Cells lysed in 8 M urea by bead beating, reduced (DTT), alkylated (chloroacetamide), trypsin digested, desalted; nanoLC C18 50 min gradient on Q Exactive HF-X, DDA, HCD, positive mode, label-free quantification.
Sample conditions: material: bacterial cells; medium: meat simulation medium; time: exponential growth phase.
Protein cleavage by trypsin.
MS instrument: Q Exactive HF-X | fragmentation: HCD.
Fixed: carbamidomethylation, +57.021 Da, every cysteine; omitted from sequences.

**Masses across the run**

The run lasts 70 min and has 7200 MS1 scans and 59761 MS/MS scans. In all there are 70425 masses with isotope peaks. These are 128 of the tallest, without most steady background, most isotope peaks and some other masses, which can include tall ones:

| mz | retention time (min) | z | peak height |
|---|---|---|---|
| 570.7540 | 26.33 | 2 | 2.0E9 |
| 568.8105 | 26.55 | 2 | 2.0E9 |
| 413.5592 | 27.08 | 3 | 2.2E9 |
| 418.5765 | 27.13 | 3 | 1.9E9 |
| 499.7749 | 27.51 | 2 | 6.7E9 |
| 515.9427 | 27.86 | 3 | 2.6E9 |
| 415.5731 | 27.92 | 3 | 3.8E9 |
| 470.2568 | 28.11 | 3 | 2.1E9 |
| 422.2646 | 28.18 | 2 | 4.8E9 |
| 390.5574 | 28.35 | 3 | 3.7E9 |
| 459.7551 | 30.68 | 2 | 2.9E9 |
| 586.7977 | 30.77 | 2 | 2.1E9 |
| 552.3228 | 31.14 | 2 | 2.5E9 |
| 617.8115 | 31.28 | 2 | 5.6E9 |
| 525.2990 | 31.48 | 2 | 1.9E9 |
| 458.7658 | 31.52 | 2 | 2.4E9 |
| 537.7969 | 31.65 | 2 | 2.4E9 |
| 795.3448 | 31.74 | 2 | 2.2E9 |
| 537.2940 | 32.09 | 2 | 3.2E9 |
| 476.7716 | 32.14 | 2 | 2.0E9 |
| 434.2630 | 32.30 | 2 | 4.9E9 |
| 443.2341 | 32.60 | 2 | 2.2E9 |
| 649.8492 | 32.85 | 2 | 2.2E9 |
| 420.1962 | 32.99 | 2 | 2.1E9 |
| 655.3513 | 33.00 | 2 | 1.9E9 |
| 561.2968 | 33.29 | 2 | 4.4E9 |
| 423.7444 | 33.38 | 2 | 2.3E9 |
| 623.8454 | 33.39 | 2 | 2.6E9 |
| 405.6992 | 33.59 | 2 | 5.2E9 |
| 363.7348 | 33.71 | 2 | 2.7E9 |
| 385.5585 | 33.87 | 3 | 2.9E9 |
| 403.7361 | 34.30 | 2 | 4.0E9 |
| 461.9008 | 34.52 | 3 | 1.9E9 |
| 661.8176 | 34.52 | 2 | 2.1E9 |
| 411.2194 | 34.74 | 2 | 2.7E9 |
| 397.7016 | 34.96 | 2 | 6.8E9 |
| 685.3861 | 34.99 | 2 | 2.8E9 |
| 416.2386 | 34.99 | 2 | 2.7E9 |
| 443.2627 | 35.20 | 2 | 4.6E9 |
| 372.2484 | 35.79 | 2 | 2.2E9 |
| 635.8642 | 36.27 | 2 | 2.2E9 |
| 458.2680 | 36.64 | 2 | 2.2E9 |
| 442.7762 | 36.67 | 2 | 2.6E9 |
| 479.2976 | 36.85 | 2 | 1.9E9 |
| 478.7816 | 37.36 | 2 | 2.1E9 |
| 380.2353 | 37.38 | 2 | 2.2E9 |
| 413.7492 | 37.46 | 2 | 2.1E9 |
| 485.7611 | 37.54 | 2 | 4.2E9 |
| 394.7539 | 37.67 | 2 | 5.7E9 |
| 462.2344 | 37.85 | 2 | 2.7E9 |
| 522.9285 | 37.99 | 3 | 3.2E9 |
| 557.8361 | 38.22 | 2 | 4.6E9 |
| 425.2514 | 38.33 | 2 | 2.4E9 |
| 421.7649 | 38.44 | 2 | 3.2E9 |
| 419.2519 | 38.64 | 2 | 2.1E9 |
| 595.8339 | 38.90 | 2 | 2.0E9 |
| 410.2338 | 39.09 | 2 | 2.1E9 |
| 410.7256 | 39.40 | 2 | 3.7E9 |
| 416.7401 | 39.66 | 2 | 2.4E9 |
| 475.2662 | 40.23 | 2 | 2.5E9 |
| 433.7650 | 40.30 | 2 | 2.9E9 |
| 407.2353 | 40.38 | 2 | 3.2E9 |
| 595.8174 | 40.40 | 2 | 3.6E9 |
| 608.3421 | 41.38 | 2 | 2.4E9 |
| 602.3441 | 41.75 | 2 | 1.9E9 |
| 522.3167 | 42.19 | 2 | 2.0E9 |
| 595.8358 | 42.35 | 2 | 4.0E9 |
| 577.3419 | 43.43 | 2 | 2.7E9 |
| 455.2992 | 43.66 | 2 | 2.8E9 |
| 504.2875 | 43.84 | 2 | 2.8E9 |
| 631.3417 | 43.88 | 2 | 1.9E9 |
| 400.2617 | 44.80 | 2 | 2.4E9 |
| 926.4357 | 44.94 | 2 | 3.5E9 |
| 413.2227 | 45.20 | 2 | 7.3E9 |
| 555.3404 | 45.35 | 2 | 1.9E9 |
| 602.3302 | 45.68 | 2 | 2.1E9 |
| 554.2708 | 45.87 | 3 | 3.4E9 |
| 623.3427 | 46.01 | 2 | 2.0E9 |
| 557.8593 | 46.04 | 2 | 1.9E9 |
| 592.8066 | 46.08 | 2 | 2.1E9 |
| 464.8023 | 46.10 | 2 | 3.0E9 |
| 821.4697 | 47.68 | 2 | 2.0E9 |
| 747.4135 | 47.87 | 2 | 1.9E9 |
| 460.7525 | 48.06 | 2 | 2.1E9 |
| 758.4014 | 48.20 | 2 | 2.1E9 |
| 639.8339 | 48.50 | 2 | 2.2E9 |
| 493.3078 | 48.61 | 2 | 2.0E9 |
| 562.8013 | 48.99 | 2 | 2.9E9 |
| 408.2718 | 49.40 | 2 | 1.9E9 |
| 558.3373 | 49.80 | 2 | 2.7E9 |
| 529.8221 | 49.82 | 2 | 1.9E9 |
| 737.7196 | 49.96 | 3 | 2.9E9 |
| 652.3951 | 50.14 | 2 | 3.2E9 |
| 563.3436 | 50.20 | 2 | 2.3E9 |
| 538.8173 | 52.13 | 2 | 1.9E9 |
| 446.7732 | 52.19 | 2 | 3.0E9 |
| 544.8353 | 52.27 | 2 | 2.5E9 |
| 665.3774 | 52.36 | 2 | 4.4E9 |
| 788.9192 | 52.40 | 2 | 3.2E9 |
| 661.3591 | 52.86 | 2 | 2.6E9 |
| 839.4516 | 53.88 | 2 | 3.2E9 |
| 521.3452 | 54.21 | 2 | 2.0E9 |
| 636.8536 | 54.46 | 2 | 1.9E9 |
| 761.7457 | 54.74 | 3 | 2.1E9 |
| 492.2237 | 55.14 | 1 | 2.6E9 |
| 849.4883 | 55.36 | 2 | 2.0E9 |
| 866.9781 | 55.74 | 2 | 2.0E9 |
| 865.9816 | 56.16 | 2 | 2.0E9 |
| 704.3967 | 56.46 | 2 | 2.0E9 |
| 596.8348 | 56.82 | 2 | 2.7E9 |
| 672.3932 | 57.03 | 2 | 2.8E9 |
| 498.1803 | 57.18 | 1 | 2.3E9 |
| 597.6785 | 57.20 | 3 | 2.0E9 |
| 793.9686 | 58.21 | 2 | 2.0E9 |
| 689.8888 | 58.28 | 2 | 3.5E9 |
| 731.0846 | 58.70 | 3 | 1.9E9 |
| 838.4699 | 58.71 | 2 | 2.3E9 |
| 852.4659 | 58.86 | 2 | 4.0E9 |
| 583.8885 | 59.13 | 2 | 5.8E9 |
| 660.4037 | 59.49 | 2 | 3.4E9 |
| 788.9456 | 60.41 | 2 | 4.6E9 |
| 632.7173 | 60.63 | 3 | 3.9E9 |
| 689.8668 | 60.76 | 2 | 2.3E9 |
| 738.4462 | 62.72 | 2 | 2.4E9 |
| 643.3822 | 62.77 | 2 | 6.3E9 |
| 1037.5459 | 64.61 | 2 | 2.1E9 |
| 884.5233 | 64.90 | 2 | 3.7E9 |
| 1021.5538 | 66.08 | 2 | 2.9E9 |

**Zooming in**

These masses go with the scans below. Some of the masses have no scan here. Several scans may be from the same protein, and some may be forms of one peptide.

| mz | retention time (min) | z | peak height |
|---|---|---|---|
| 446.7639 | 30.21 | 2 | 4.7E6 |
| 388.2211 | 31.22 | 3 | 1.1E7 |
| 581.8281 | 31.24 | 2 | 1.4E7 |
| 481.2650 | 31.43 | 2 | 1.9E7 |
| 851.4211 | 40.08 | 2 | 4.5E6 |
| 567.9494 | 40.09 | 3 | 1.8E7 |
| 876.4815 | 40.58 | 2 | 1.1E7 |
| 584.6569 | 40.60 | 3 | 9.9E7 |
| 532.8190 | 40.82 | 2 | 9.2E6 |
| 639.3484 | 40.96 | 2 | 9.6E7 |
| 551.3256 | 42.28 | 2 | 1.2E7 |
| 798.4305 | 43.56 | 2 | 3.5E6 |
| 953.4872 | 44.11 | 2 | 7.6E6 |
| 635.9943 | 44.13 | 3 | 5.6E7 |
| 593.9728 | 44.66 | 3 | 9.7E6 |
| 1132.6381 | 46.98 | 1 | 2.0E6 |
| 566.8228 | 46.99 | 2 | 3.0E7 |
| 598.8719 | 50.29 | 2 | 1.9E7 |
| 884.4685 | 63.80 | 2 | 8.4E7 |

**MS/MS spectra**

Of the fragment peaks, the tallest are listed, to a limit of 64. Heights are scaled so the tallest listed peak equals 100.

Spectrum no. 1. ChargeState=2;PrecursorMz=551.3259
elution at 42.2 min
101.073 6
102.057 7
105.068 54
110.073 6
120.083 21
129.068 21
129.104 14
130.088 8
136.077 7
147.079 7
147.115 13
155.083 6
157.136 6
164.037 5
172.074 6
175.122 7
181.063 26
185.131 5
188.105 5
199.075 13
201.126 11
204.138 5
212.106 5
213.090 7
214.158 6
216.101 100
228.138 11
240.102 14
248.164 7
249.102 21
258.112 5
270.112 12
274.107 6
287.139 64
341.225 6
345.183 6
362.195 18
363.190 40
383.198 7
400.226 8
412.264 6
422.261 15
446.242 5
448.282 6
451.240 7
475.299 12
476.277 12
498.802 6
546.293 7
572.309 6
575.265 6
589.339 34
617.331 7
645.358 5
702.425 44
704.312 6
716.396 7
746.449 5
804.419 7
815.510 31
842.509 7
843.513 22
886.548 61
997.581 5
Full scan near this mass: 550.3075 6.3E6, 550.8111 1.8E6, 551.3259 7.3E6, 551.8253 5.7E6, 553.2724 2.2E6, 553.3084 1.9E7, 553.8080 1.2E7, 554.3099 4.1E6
Top candidate: SQALINLNTK 99%
Source protein: DUF1444 domain-containing protein (CNY62_10180, A0A1D2LFM5)
Peak labels:
- 147.12: y1
- 248.16: y2
- 475.30: y4
- 589.34: y5
- 702.43: y6
- 815.51: y7
- 886.55: y8
- 216.10: b2
- 287.14: b3
- 400.23: b4
- 129.10: y1-H2O
- 130.09: y1-NH3
- 345.18: y3-NH3
- 572.31: y5-NH3
- 997.58: y9-NH3
- 498.80: y9-H2O 2+
- 199.08: b2-NH3
- 270.11: b3-NH3
- 383.20: b4-NH3
- 188.11: a2
- 157.14: int AL-CO
- 185.13: int AL
- 228.14: int IN
- 341.23: int LIN
- 412.26: int ALIN
- 101.07: Imm-Q

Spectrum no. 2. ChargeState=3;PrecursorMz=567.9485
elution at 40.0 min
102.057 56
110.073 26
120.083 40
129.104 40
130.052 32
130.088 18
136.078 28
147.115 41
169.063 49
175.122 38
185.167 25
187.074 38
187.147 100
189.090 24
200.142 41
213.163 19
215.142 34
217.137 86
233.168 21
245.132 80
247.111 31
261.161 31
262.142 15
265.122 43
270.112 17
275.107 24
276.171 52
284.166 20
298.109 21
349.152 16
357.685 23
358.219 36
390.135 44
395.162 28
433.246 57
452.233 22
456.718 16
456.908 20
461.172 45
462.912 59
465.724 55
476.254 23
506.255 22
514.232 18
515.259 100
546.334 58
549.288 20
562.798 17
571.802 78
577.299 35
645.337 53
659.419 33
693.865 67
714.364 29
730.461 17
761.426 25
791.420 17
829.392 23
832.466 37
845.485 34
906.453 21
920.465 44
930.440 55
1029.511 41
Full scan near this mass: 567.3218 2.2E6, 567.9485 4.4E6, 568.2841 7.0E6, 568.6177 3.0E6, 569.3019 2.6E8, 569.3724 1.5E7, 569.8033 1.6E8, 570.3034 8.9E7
Top candidate: EGEPFIVTDHTAETR 99%
Source protein: DUF1444 domain-containing protein (CNY62_10180, A0A1D2LFM5)
Peak labels:
- 175.12: y1
- 276.17: y2
- 476.25: y4
- 577.30: y5
- 714.36: y6
- 357.69: y6 2+
- 829.39: y7
- 930.44: y8
- 465.72: y8 2+
- 1029.51: y9
- 515.26: y9 2+
- 571.80: y10 2+
- 645.34: y11 2+
- 693.87: y12 2+
- 462.91: y12 3+
- 187.07: b2
- 456.72: y8-H2O 2+
- 506.26: y9-H2O 2+
- 562.80: y10-H2O 2+
- 169.06: b2-H2O
- 298.11: b3-H2O
- 395.16: b4-H2O
- 102.06: a1
- 185.17: int IV-CO
- 213.16: int IV
- 217.14: int PF-CO
- 233.17: int FI-CO
- 245.13: int PF
- 261.16: int FI
- 358.22: int PFI
- 110.07: Imm-H
- 120.08: Imm-F

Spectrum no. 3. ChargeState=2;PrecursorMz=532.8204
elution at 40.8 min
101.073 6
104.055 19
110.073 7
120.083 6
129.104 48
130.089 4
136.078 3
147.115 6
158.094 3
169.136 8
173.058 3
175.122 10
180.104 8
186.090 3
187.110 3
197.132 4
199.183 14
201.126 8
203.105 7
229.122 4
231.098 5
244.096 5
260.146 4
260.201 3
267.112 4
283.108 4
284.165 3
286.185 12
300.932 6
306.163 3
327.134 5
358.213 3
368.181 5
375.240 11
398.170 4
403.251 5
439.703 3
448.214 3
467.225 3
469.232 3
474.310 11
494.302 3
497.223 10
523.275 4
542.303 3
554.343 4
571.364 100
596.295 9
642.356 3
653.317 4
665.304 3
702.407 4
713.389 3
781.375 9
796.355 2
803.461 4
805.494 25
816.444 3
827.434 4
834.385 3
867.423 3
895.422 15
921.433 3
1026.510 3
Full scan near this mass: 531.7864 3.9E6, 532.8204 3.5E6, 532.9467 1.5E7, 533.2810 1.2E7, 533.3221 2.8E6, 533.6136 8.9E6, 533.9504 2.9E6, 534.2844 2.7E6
Top candidate: not identified

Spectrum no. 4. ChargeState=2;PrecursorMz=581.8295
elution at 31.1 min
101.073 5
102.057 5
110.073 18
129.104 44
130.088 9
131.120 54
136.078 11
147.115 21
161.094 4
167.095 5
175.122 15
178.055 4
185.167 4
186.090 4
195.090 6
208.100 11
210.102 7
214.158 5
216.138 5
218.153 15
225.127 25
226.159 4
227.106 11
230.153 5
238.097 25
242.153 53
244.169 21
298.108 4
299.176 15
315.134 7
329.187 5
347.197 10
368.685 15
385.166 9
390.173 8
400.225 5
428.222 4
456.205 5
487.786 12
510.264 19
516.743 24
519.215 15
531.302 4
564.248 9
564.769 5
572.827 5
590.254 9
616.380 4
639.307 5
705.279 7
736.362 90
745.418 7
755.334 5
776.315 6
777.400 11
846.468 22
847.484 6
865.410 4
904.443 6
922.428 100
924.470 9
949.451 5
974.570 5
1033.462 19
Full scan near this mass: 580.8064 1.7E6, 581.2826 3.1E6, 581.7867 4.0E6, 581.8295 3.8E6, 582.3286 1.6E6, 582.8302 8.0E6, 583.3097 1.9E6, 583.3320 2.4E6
Top candidate: TSKTELDQLK 90%
Source protein: Uncharacterized protein (BTBSAS_90058, A0A1D2LPM0)
Peak labels:
- 147.12: y1
- 616.38: y5
- 745.42: y6
- 846.47: y7
- 974.57: y8
- 487.79: y8 2+
- 531.30: y9 2+
- 129.10: y1-H2O
- 130.09: y1-NH3
- 299.18: b3-H2O
- 400.23: b4-H2O
- 161.09: a2
- 572.83: p-H2O 2+
- 101.07: Imm-Q
- 102.06: Imm-E

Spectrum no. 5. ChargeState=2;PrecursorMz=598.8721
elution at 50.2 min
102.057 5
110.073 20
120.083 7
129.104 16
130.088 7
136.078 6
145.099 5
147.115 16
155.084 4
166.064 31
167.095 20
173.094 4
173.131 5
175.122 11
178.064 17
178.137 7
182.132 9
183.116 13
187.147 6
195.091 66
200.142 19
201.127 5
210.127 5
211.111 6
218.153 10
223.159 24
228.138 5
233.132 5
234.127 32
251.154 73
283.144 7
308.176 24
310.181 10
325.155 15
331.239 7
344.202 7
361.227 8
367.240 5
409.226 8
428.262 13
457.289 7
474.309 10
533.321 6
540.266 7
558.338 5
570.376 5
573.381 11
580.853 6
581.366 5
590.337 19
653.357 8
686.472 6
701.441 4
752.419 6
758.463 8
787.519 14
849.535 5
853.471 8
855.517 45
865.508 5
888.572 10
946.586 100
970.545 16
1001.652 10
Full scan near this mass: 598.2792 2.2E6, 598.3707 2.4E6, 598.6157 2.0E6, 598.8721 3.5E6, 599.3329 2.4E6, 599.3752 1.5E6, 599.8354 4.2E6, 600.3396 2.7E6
Top candidate: GHLTPVFILAK at M+1 99%
Source protein: DUF1444 domain-containing protein (CNY62_10180, A0A1D2LFM5)
Peak labels:
- 147.12: y1
- 218.15: y2
- 331.24: y3
- 787.52: y7
- 888.57: y8
- 1001.65: y9
- 195.09: b2
- 308.18: b3
- 409.23: b4
- 752.42: b7
- 865.51: b8
- 129.10: y1-H2O
- 130.09: y1-NH3
- 200.14: y2-H2O
- 201.13: y2-NH3
- 167.10: a2
- 344.20: int PVF
- 457.29: int PVFI
- 570.38: int PVFIL
- 110.07: Imm-H
- 120.08: Imm-F

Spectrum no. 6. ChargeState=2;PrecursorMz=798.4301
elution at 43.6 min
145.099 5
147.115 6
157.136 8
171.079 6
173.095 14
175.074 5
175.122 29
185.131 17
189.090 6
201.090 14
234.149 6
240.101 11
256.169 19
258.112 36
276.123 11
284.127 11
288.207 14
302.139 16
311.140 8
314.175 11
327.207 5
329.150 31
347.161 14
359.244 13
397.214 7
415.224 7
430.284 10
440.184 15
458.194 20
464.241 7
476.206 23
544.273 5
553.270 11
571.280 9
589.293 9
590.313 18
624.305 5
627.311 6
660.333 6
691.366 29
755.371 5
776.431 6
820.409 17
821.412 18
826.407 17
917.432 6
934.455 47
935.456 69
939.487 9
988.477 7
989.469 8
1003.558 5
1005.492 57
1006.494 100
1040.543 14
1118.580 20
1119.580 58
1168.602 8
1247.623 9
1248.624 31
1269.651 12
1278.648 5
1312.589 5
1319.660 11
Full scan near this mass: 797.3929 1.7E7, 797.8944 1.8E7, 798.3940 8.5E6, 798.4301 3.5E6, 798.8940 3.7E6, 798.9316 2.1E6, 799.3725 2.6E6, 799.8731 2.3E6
Top candidate: LAAATQTIAQYTTDK 90%
Source protein: Uncharacterized protein (BTBSAS_90058, A0A1D2LPM0)
Peak labels:
- 147.12: y1
- 464.24: y4
- 627.31: y5
- 755.37: y6
- 826.41: y7
- 939.49: y8
- 1040.54: y9
- 1168.60: y10
- 1269.65: y11
- 185.13: b2
- 256.17: b3
- 327.21: b4
- 157.14: a2
Likely co-fragmented peptide: SSTAELANETCAAIR (2+, m/z 797.39): b2 175.07, y1 175.12, b3 276.12, y2 288.21, b4 347.16, y3 359.24, y4 430.28, b5 476.21, b6 589.29, y5 590.31, b7 660.33, y6 691.37, y7 820.41, y8 934.46, y9 1005.49, y10 1118.58, y11 1247.62

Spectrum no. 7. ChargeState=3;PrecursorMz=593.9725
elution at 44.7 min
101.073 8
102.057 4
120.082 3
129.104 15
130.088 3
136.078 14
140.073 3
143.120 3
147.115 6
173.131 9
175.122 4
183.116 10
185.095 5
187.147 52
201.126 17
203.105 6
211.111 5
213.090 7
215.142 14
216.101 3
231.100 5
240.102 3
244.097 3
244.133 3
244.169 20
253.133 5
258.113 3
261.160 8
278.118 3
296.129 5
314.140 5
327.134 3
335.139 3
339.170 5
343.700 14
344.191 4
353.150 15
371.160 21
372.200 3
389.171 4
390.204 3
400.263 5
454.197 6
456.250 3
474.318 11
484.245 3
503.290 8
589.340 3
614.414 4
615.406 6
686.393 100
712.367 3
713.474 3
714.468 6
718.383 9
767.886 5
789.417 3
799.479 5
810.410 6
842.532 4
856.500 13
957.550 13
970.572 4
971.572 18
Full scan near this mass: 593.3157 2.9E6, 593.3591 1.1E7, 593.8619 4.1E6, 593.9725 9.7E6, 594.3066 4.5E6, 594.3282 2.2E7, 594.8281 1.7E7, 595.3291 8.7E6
Top candidate: EVQDLKDYASQLENK 99%
Source protein: Uncharacterized protein (BTBSAS_90058, A0A1D2LPM0)
Peak labels:
- 147.12: y1
- 261.16: y2
- 390.20: y3
- 503.29: y4
- 718.38: y6
- 789.42: y7
- 712.37: y12 2+
- 129.10: y1-H2O
- 130.09: y1-NH3
- 244.13: y2-NH3
- 767.89: y13-NH3 2+
- 211.11: b2-H2O
- 339.17: b3-H2O
- 454.20: b4-H2O
- 810.41: b7-H2O
- 102.06: a1
- 201.13: a2
- 101.07: Imm-Q
- 136.08: Imm-Y

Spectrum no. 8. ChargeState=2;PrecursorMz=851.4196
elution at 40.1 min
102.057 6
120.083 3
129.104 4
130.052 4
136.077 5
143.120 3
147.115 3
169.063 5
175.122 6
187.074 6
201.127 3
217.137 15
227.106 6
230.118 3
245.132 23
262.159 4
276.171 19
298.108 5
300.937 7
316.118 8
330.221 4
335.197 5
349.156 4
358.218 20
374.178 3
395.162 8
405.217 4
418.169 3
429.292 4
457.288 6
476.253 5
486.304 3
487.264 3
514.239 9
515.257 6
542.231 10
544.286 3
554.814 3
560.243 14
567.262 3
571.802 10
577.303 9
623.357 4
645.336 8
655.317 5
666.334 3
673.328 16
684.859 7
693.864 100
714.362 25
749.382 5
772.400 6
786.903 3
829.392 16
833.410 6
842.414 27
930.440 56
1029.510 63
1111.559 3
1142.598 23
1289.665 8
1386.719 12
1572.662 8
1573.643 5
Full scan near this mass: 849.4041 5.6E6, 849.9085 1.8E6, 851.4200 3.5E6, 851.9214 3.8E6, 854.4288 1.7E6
Same neutral mass as scan 2, in a different charge state and at about the same time. The peaks in common include scan 2's y6, y7, y8, y9, y9 2+, y10 2+, y11 2+ and y12 2+.
Top candidate: EGEPFIVTDHTAETR 99%
Source protein: DUF1444 domain-containing protein (CNY62_10180, A0A1D2LFM5)
Peak labels:
- 175.12: y1
- 276.17: y2
- 405.22: y3
- 476.25: y4
- 577.30: y5
- 714.36: y6
- 829.39: y7
- 930.44: y8
- 1029.51: y9
- 515.26: y9 2+
- 1142.60: y10
- 571.80: y10 2+
- 1289.67: y11
- 645.34: y11 2+
- 1386.72: y12
- 693.86: y12 2+
- 786.90: y14 2+
- 187.07: b2
- 316.12: b3
- 560.24: b5
- 673.33: b6
- 772.40: b7
- 684.86: y12-H2O 2+
- 749.38: y13-H2O 2+
- 169.06: b2-H2O
- 298.11: b3-H2O
- 395.16: b4-H2O
- 542.23: b5-H2O
- 655.32: b6-H2O
- 102.06: a1
- 842.41: p-H2O 2+
- 201.13: int VT
- 217.14: int PF-CO
- 227.11: int EP
- 245.13: int PF
- 358.22: int PFI
- 374.18: int EPF
- 457.29: int PFIV
- 487.26: int EPFI
- 120.08: Imm-F

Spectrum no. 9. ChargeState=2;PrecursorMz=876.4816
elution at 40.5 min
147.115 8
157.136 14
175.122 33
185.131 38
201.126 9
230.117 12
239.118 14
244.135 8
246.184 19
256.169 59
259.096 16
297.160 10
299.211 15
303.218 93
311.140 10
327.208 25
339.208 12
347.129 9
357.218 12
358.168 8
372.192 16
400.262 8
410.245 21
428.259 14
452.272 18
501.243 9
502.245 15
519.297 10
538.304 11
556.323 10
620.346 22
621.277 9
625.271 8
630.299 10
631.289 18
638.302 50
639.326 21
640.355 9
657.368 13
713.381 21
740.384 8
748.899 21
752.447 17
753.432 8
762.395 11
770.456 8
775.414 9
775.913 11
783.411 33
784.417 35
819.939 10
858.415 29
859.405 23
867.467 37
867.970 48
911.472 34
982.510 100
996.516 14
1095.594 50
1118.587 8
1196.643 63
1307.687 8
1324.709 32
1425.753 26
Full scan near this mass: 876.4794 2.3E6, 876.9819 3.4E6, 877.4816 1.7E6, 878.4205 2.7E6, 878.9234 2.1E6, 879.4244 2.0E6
Against scan 6, this peptide measures about 156.10 Da heavier. The peaks in common include scan 6's b2, b3 and b4. Shifted by that mass: that scan's y1 to 303.22 (y2 here), y4 to 620.35 (y5 here), y5 to 783.41 (y6 here), y6 to 911.47 (y7 here), y7 to 982.51 (y8 here).
Top candidate: LAAATQTIAQYTTDKR 99%
Source protein: Uncharacterized protein (BTBSAS_90058, A0A1D2LPM0)
Peak labels:
- 175.12: y1
- 303.22: y2
- 519.30: y4
- 620.35: y5
- 783.41: y6
- 911.47: y7
- 982.51: y8
- 1095.59: y9
- 1196.64: y10
- 1324.71: y11
- 1425.75: y12
- 713.38: y12 2+
- 748.90: y13 2+
- 784.42: y14 2+
- 819.94: y15 2+
- 185.13: b2
- 256.17: b3
- 327.21: b4
- 428.26: b5
- 657.37: b7
- 770.46: b8
- 1307.69: y11-NH3
- 740.38: y13-NH3 2+
- 775.41: y14-H2O 2+
- 775.91: y14-NH3 2+
- 410.25: b5-H2O
- 538.30: b6-H2O
- 752.45: b8-H2O
- 753.43: b8-NH3
- 157.14: a2
- 299.21: a4
- 400.26: a5
- 867.47: p-H2O 2+
- 867.97: p-NH3 2+
- 230.12: int TQ
- 244.14: int DK
- 372.19: int AATQ

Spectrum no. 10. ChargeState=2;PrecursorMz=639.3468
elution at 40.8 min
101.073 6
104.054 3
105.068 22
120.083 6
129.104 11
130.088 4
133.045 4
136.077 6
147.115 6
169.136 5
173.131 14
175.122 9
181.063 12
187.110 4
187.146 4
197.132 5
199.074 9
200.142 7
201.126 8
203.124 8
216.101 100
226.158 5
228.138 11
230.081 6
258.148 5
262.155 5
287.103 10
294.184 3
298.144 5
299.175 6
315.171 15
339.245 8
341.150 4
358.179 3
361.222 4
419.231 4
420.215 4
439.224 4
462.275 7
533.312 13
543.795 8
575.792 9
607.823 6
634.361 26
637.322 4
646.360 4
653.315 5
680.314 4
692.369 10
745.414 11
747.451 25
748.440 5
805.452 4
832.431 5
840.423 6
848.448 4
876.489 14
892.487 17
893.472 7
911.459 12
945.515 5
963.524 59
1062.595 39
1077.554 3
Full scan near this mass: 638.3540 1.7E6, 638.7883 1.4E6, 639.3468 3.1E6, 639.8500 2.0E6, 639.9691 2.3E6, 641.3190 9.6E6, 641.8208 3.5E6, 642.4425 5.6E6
Top candidate: SQVSELTATVSR 99%
Source protein: Uncharacterized protein (BTBSAS_90058, A0A1D2LPM0)
Peak labels:
- 175.12: y1
- 262.16: y2
- 361.22: y3
- 462.28: y4
- 533.31: y5
- 634.36: y6
- 747.45: y7
- 876.49: y8
- 963.52: y9
- 1062.60: y10
- 216.10: b2
- 315.17: b3
- 945.52: y9-H2O
- 199.07: b2-NH3
- 298.14: b3-NH3
- 173.13: int TV-CO
- 187.11: int VS
- 200.14: int QV-CO
- 201.13: int TV
- 228.14: int QV
- 101.07: Imm-Q

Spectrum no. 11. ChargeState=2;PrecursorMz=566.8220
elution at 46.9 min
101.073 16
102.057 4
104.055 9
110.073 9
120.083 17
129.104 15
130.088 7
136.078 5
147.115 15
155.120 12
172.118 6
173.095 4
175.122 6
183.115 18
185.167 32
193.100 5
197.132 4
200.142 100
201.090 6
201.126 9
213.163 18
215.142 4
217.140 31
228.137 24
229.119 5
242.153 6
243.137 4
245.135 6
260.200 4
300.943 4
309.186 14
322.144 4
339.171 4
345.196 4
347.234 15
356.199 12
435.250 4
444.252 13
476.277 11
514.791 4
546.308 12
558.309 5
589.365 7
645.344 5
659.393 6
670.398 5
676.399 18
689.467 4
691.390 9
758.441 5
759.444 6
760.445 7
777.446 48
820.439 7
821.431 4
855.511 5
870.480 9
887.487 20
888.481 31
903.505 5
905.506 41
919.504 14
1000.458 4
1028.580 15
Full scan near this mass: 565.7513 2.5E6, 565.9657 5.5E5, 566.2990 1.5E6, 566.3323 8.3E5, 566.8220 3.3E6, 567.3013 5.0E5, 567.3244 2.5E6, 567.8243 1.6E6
Top candidate: NLQTSLESLK 99%
Source protein: Uncharacterized protein (BTBSAS_90058, A0A1D2LPM0)
Peak labels:
- 147.12: y1
- 260.20: y2
- 347.23: y3
- 476.28: y4
- 589.37: y5
- 676.40: y6
- 777.45: y7
- 905.51: y8
- 228.14: b2
- 356.20: b3
- 129.10: y1-H2O
- 130.09: y1-NH3
- 887.49: y8-H2O
- 888.48: y8-NH3
- 444.25: y8-H2O 2+
- 339.17: b3-NH3
- 200.14: a2
- 558.31: p-NH3 2+
- 183.12: int SL-H2O
- 201.13: int SL
- 215.14: int LE-CO
- 242.15: int LQ
- 243.14: int LE
- 101.07: Imm-Q
- 102.06: Imm-E

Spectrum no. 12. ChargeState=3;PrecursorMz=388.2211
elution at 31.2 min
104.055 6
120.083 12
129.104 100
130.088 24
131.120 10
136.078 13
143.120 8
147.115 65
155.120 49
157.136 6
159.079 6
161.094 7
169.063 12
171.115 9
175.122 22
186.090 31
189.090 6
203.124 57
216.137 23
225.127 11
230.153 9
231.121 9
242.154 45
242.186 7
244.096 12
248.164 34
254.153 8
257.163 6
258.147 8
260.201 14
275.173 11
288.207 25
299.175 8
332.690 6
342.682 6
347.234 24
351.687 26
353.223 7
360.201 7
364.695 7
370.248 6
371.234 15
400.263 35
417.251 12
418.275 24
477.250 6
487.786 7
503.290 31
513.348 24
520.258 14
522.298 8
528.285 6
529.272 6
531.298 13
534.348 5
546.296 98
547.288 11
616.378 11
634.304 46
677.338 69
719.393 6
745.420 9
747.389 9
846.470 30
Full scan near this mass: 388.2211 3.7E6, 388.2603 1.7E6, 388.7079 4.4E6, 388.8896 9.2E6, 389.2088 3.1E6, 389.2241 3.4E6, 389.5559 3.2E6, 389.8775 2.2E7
Same neutral mass as scan 4, at another charge and at about the same time. The peaks in common include that scan's y1, y5, y6, y7, y8 2+ and y9 2+.
Top candidate: TSKTELDQLK 99%
Source protein: Uncharacterized protein (BTBSAS_90058, A0A1D2LPM0)
Peak labels:
- 147.12: y1
- 260.20: y2
- 503.29: y4
- 616.38: y5
- 745.42: y6
- 846.47: y7
- 487.79: y8 2+
- 531.30: y9 2+
- 189.09: b2
- 129.10: y1-H2O
- 130.09: y1-NH3
- 370.25: y3-H2O
- 371.23: y3-NH3
- 522.30: y9-H2O 2+
- 299.18: b3-H2O
- 529.27: b5-H2O
- 161.09: a2

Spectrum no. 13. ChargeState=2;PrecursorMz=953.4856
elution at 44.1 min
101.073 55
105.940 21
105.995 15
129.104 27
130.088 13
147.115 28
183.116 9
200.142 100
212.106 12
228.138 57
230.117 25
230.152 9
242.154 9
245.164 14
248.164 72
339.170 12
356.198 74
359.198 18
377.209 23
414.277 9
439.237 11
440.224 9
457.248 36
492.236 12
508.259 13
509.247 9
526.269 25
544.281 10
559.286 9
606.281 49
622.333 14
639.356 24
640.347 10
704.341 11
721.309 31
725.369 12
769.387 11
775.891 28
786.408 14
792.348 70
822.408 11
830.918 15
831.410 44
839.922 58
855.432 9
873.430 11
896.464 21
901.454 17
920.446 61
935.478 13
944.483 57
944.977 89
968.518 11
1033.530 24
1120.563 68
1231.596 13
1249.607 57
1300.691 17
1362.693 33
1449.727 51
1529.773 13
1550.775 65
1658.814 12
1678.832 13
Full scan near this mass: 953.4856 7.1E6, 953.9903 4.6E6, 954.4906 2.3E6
Relative to scan 11, the neutral mass is about 773.33 Da heavier. Recurring here: scan 11's b2, b3 and y1. Moved by the same mass: that scan's y2 to 1033.53 (y9 here), y3 to 1120.56 (y10 here), y4 to 1249.61 (y11 here), y5 to 1362.69 (y12 here), y6 to 1449.73 (y13 here).
Top candidate: NLQTSLESLKADNDETK 99%
Source protein: Uncharacterized protein (BTBSAS_90058, A0A1D2LPM0)
Peak labels:
- 147.12: y1
- 248.16: y2
- 377.21: y3
- 492.24: y4
- 606.28: y5
- 721.31: y6
- 792.35: y7
- 920.45: y8
- 1033.53: y9
- 1120.56: y10
- 1249.61: y11
- 1362.69: y12
- 1449.73: y13
- 725.37: y13 2+
- 1550.78: y14
- 775.89: y14 2+
- 1678.83: y15
- 839.92: y15 2+
- 896.46: y16 2+
- 228.14: b2
- 356.20: b3
- 457.25: b4
- 544.28: b5
- 786.41: b7
- 1300.69: b12
- 1529.77: b14
- 1658.81: b15
- 129.10: y1-H2O
- 130.09: y1-NH3
- 230.15: y2-H2O
- 359.20: y3-H2O
- 508.26: y9-H2O 2+
- 1231.60: y11-H2O
- 830.92: y15-H2O 2+
- 831.41: y15-NH3 2+
- 339.17: b3-NH3
- 439.24: b4-H2O
- 440.22: b4-NH3
- 526.27: b5-H2O
- 639.36: b6-H2O
- 769.39: b7-NH3
- 855.43: b8-H2O
- 968.52: b9-H2O
- 200.14: a2
- 944.48: p-H2O 2+
- 944.98: p-NH3 2+
- 212.11: int QT-H2O
- 230.12: int QT
- 242.15: int LQ
- 101.07: Imm-Q

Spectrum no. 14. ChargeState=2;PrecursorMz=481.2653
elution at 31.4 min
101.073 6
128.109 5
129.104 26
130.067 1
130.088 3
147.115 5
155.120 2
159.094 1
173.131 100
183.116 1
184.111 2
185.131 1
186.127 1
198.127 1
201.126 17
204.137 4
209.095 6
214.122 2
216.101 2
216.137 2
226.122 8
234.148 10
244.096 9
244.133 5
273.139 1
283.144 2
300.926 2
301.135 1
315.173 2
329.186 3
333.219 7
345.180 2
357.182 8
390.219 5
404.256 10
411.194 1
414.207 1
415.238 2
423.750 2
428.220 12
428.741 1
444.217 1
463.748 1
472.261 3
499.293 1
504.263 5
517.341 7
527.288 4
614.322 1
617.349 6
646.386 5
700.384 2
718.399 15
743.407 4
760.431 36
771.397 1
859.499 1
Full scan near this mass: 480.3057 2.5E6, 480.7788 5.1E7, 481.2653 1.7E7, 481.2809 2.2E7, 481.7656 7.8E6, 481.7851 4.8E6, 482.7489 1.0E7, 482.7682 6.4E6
Top candidate: DKTINWGK 99%
Source protein: Uncharacterized protein (BTBSAS_90058, A0A1D2LPM0)
Peak labels:
- 147.12: y1
- 204.14: y2
- 390.22: y3
- 504.26: y4
- 617.35: y5
- 718.40: y6
- 423.75: y7 2+
- 244.13: b2
- 345.18: b3
- 129.10: y1-H2O
- 130.09: y1-NH3
- 186.13: y2-H2O
- 700.38: y6-H2O
- 415.24: y7-NH3 2+
- 226.12: b2-H2O
- 216.14: a2
- 472.26: p-H2O 2+
- 159.09: Imm-W

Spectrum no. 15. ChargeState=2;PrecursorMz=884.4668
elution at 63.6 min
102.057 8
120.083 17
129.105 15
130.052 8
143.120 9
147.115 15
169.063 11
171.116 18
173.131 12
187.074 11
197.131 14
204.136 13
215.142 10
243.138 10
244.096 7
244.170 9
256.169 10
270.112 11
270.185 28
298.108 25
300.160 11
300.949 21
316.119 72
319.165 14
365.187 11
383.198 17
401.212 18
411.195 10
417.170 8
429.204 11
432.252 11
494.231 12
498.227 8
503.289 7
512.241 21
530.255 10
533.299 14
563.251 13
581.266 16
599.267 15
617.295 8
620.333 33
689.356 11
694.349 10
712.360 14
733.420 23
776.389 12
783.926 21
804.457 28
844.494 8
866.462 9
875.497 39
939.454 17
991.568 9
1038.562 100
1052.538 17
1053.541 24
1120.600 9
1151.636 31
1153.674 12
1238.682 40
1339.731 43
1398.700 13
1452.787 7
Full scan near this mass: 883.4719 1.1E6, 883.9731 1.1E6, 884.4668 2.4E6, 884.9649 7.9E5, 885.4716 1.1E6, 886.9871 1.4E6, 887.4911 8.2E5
Top candidate: EGEITSIYAALSTLDGK 99%
Source protein: Uncharacterized protein (BTBSAS_90058, A0A1D2LPM0)
Peak labels:
- 147.12: y1
- 204.14: y2
- 319.17: y3
- 432.25: y4
- 533.30: y5
- 620.33: y6
- 733.42: y7
- 804.46: y8
- 875.50: y9
- 1038.56: y10
- 1238.68: y12
- 1339.73: y13
- 187.07: b2
- 316.12: b3
- 429.20: b4
- 530.26: b5
- 129.11: y1-H2O
- 169.06: b2-H2O
- 298.11: b3-H2O
- 411.20: b4-H2O
- 512.24: b5-H2O
- 712.36: b7-H2O
- 102.06: a1
- 401.21: a4
- 197.13: int IT-H2O
- 215.14: int IT
- 243.14: int EI
- 256.17: int AAL
- 300.16: int GEI
Likely co-fragmented peptide: GLVVDMVIYSGEGADIK (2+, m/z 883.47): b2 171.12, b3 270.19, y5 503.29, y7 689.36, y8 776.39, y9 939.45, y10 1052.54

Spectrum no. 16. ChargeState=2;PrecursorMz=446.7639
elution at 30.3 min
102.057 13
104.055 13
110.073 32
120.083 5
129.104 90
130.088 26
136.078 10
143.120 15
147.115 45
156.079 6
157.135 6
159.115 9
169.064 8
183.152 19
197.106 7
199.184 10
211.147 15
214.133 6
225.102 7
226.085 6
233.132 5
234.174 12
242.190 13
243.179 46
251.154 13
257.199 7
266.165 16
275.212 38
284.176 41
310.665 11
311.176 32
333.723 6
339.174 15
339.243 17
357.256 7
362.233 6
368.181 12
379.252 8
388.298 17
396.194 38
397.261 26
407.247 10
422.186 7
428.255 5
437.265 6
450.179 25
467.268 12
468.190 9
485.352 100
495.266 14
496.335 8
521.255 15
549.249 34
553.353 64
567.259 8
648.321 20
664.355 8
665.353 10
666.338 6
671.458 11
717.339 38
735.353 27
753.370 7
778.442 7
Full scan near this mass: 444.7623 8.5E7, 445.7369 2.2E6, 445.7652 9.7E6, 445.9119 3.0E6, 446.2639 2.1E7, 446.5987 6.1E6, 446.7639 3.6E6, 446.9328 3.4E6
Top candidate: not identified

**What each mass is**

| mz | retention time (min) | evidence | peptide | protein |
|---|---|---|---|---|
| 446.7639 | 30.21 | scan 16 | no label | - |
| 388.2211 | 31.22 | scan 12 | TSKTELDQLK | Uncharacterized protein (A0A1D2LPM0) |
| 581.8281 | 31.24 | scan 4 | TSKTELDQLK | Uncharacterized protein (A0A1D2LPM0) |
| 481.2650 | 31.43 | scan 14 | DKTINWGK | Uncharacterized protein (A0A1D2LPM0) |
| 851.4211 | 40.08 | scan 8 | EGEPFIVTDHTAETR | DUF1444 domain-containing protein (A0A1D2LFM5) |
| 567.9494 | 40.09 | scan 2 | EGEPFIVTDHTAETR | DUF1444 domain-containing protein (A0A1D2LFM5) |
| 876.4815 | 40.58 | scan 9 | LAAATQTIAQYTTDKR | Uncharacterized protein (A0A1D2LPM0) |
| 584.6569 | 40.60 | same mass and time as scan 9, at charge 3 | LAAATQTIAQYTTDKR | Uncharacterized protein (A0A1D2LPM0) |
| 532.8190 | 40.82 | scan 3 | no label | - |
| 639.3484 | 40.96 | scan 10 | SQVSELTATVSR | Uncharacterized protein (A0A1D2LPM0) |
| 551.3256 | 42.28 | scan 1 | SQALINLNTK | DUF1444 domain-containing protein (A0A1D2LFM5) |
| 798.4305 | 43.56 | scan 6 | LAAATQTIAQYTTDK | Uncharacterized protein (A0A1D2LPM0) |
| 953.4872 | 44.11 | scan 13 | NLQTSLESLKADNDETK | Uncharacterized protein (A0A1D2LPM0) |
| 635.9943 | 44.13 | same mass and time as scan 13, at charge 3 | NLQTSLESLKADNDETK | Uncharacterized protein (A0A1D2LPM0) |
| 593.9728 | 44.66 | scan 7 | EVQDLKDYASQLENK | Uncharacterized protein (A0A1D2LPM0) |
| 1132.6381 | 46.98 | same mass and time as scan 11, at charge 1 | NLQTSLESLK | Uncharacterized protein (A0A1D2LPM0) |
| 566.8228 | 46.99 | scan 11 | NLQTSLESLK | Uncharacterized protein (A0A1D2LPM0) |
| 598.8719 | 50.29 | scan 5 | GHLTPVFILAK at M+1 | DUF1444 domain-containing protein (A0A1D2LFM5) |
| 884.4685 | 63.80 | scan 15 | EGEITSIYAALSTLDGK | Uncharacterized protein (A0A1D2LPM0) |

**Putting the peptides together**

- Scans 1, 2, 5 and 8: 3 peptides of DUF1444 domain-containing protein (CNY62_10180, A0A1D2LFM5). These scans cover residues 104-118, 147-156 and 250-260 of its 266 residues.
- Scans 4, 6, 7, 9, 10, 11, 12, 13, 14 and 15: 9 peptides of Uncharacterized protein (BTBSAS_90058, A0A1D2LPM0). These scans cover residues 29-53, 77-86, 94-105, 163-195 and 204-218 of its 220 residues.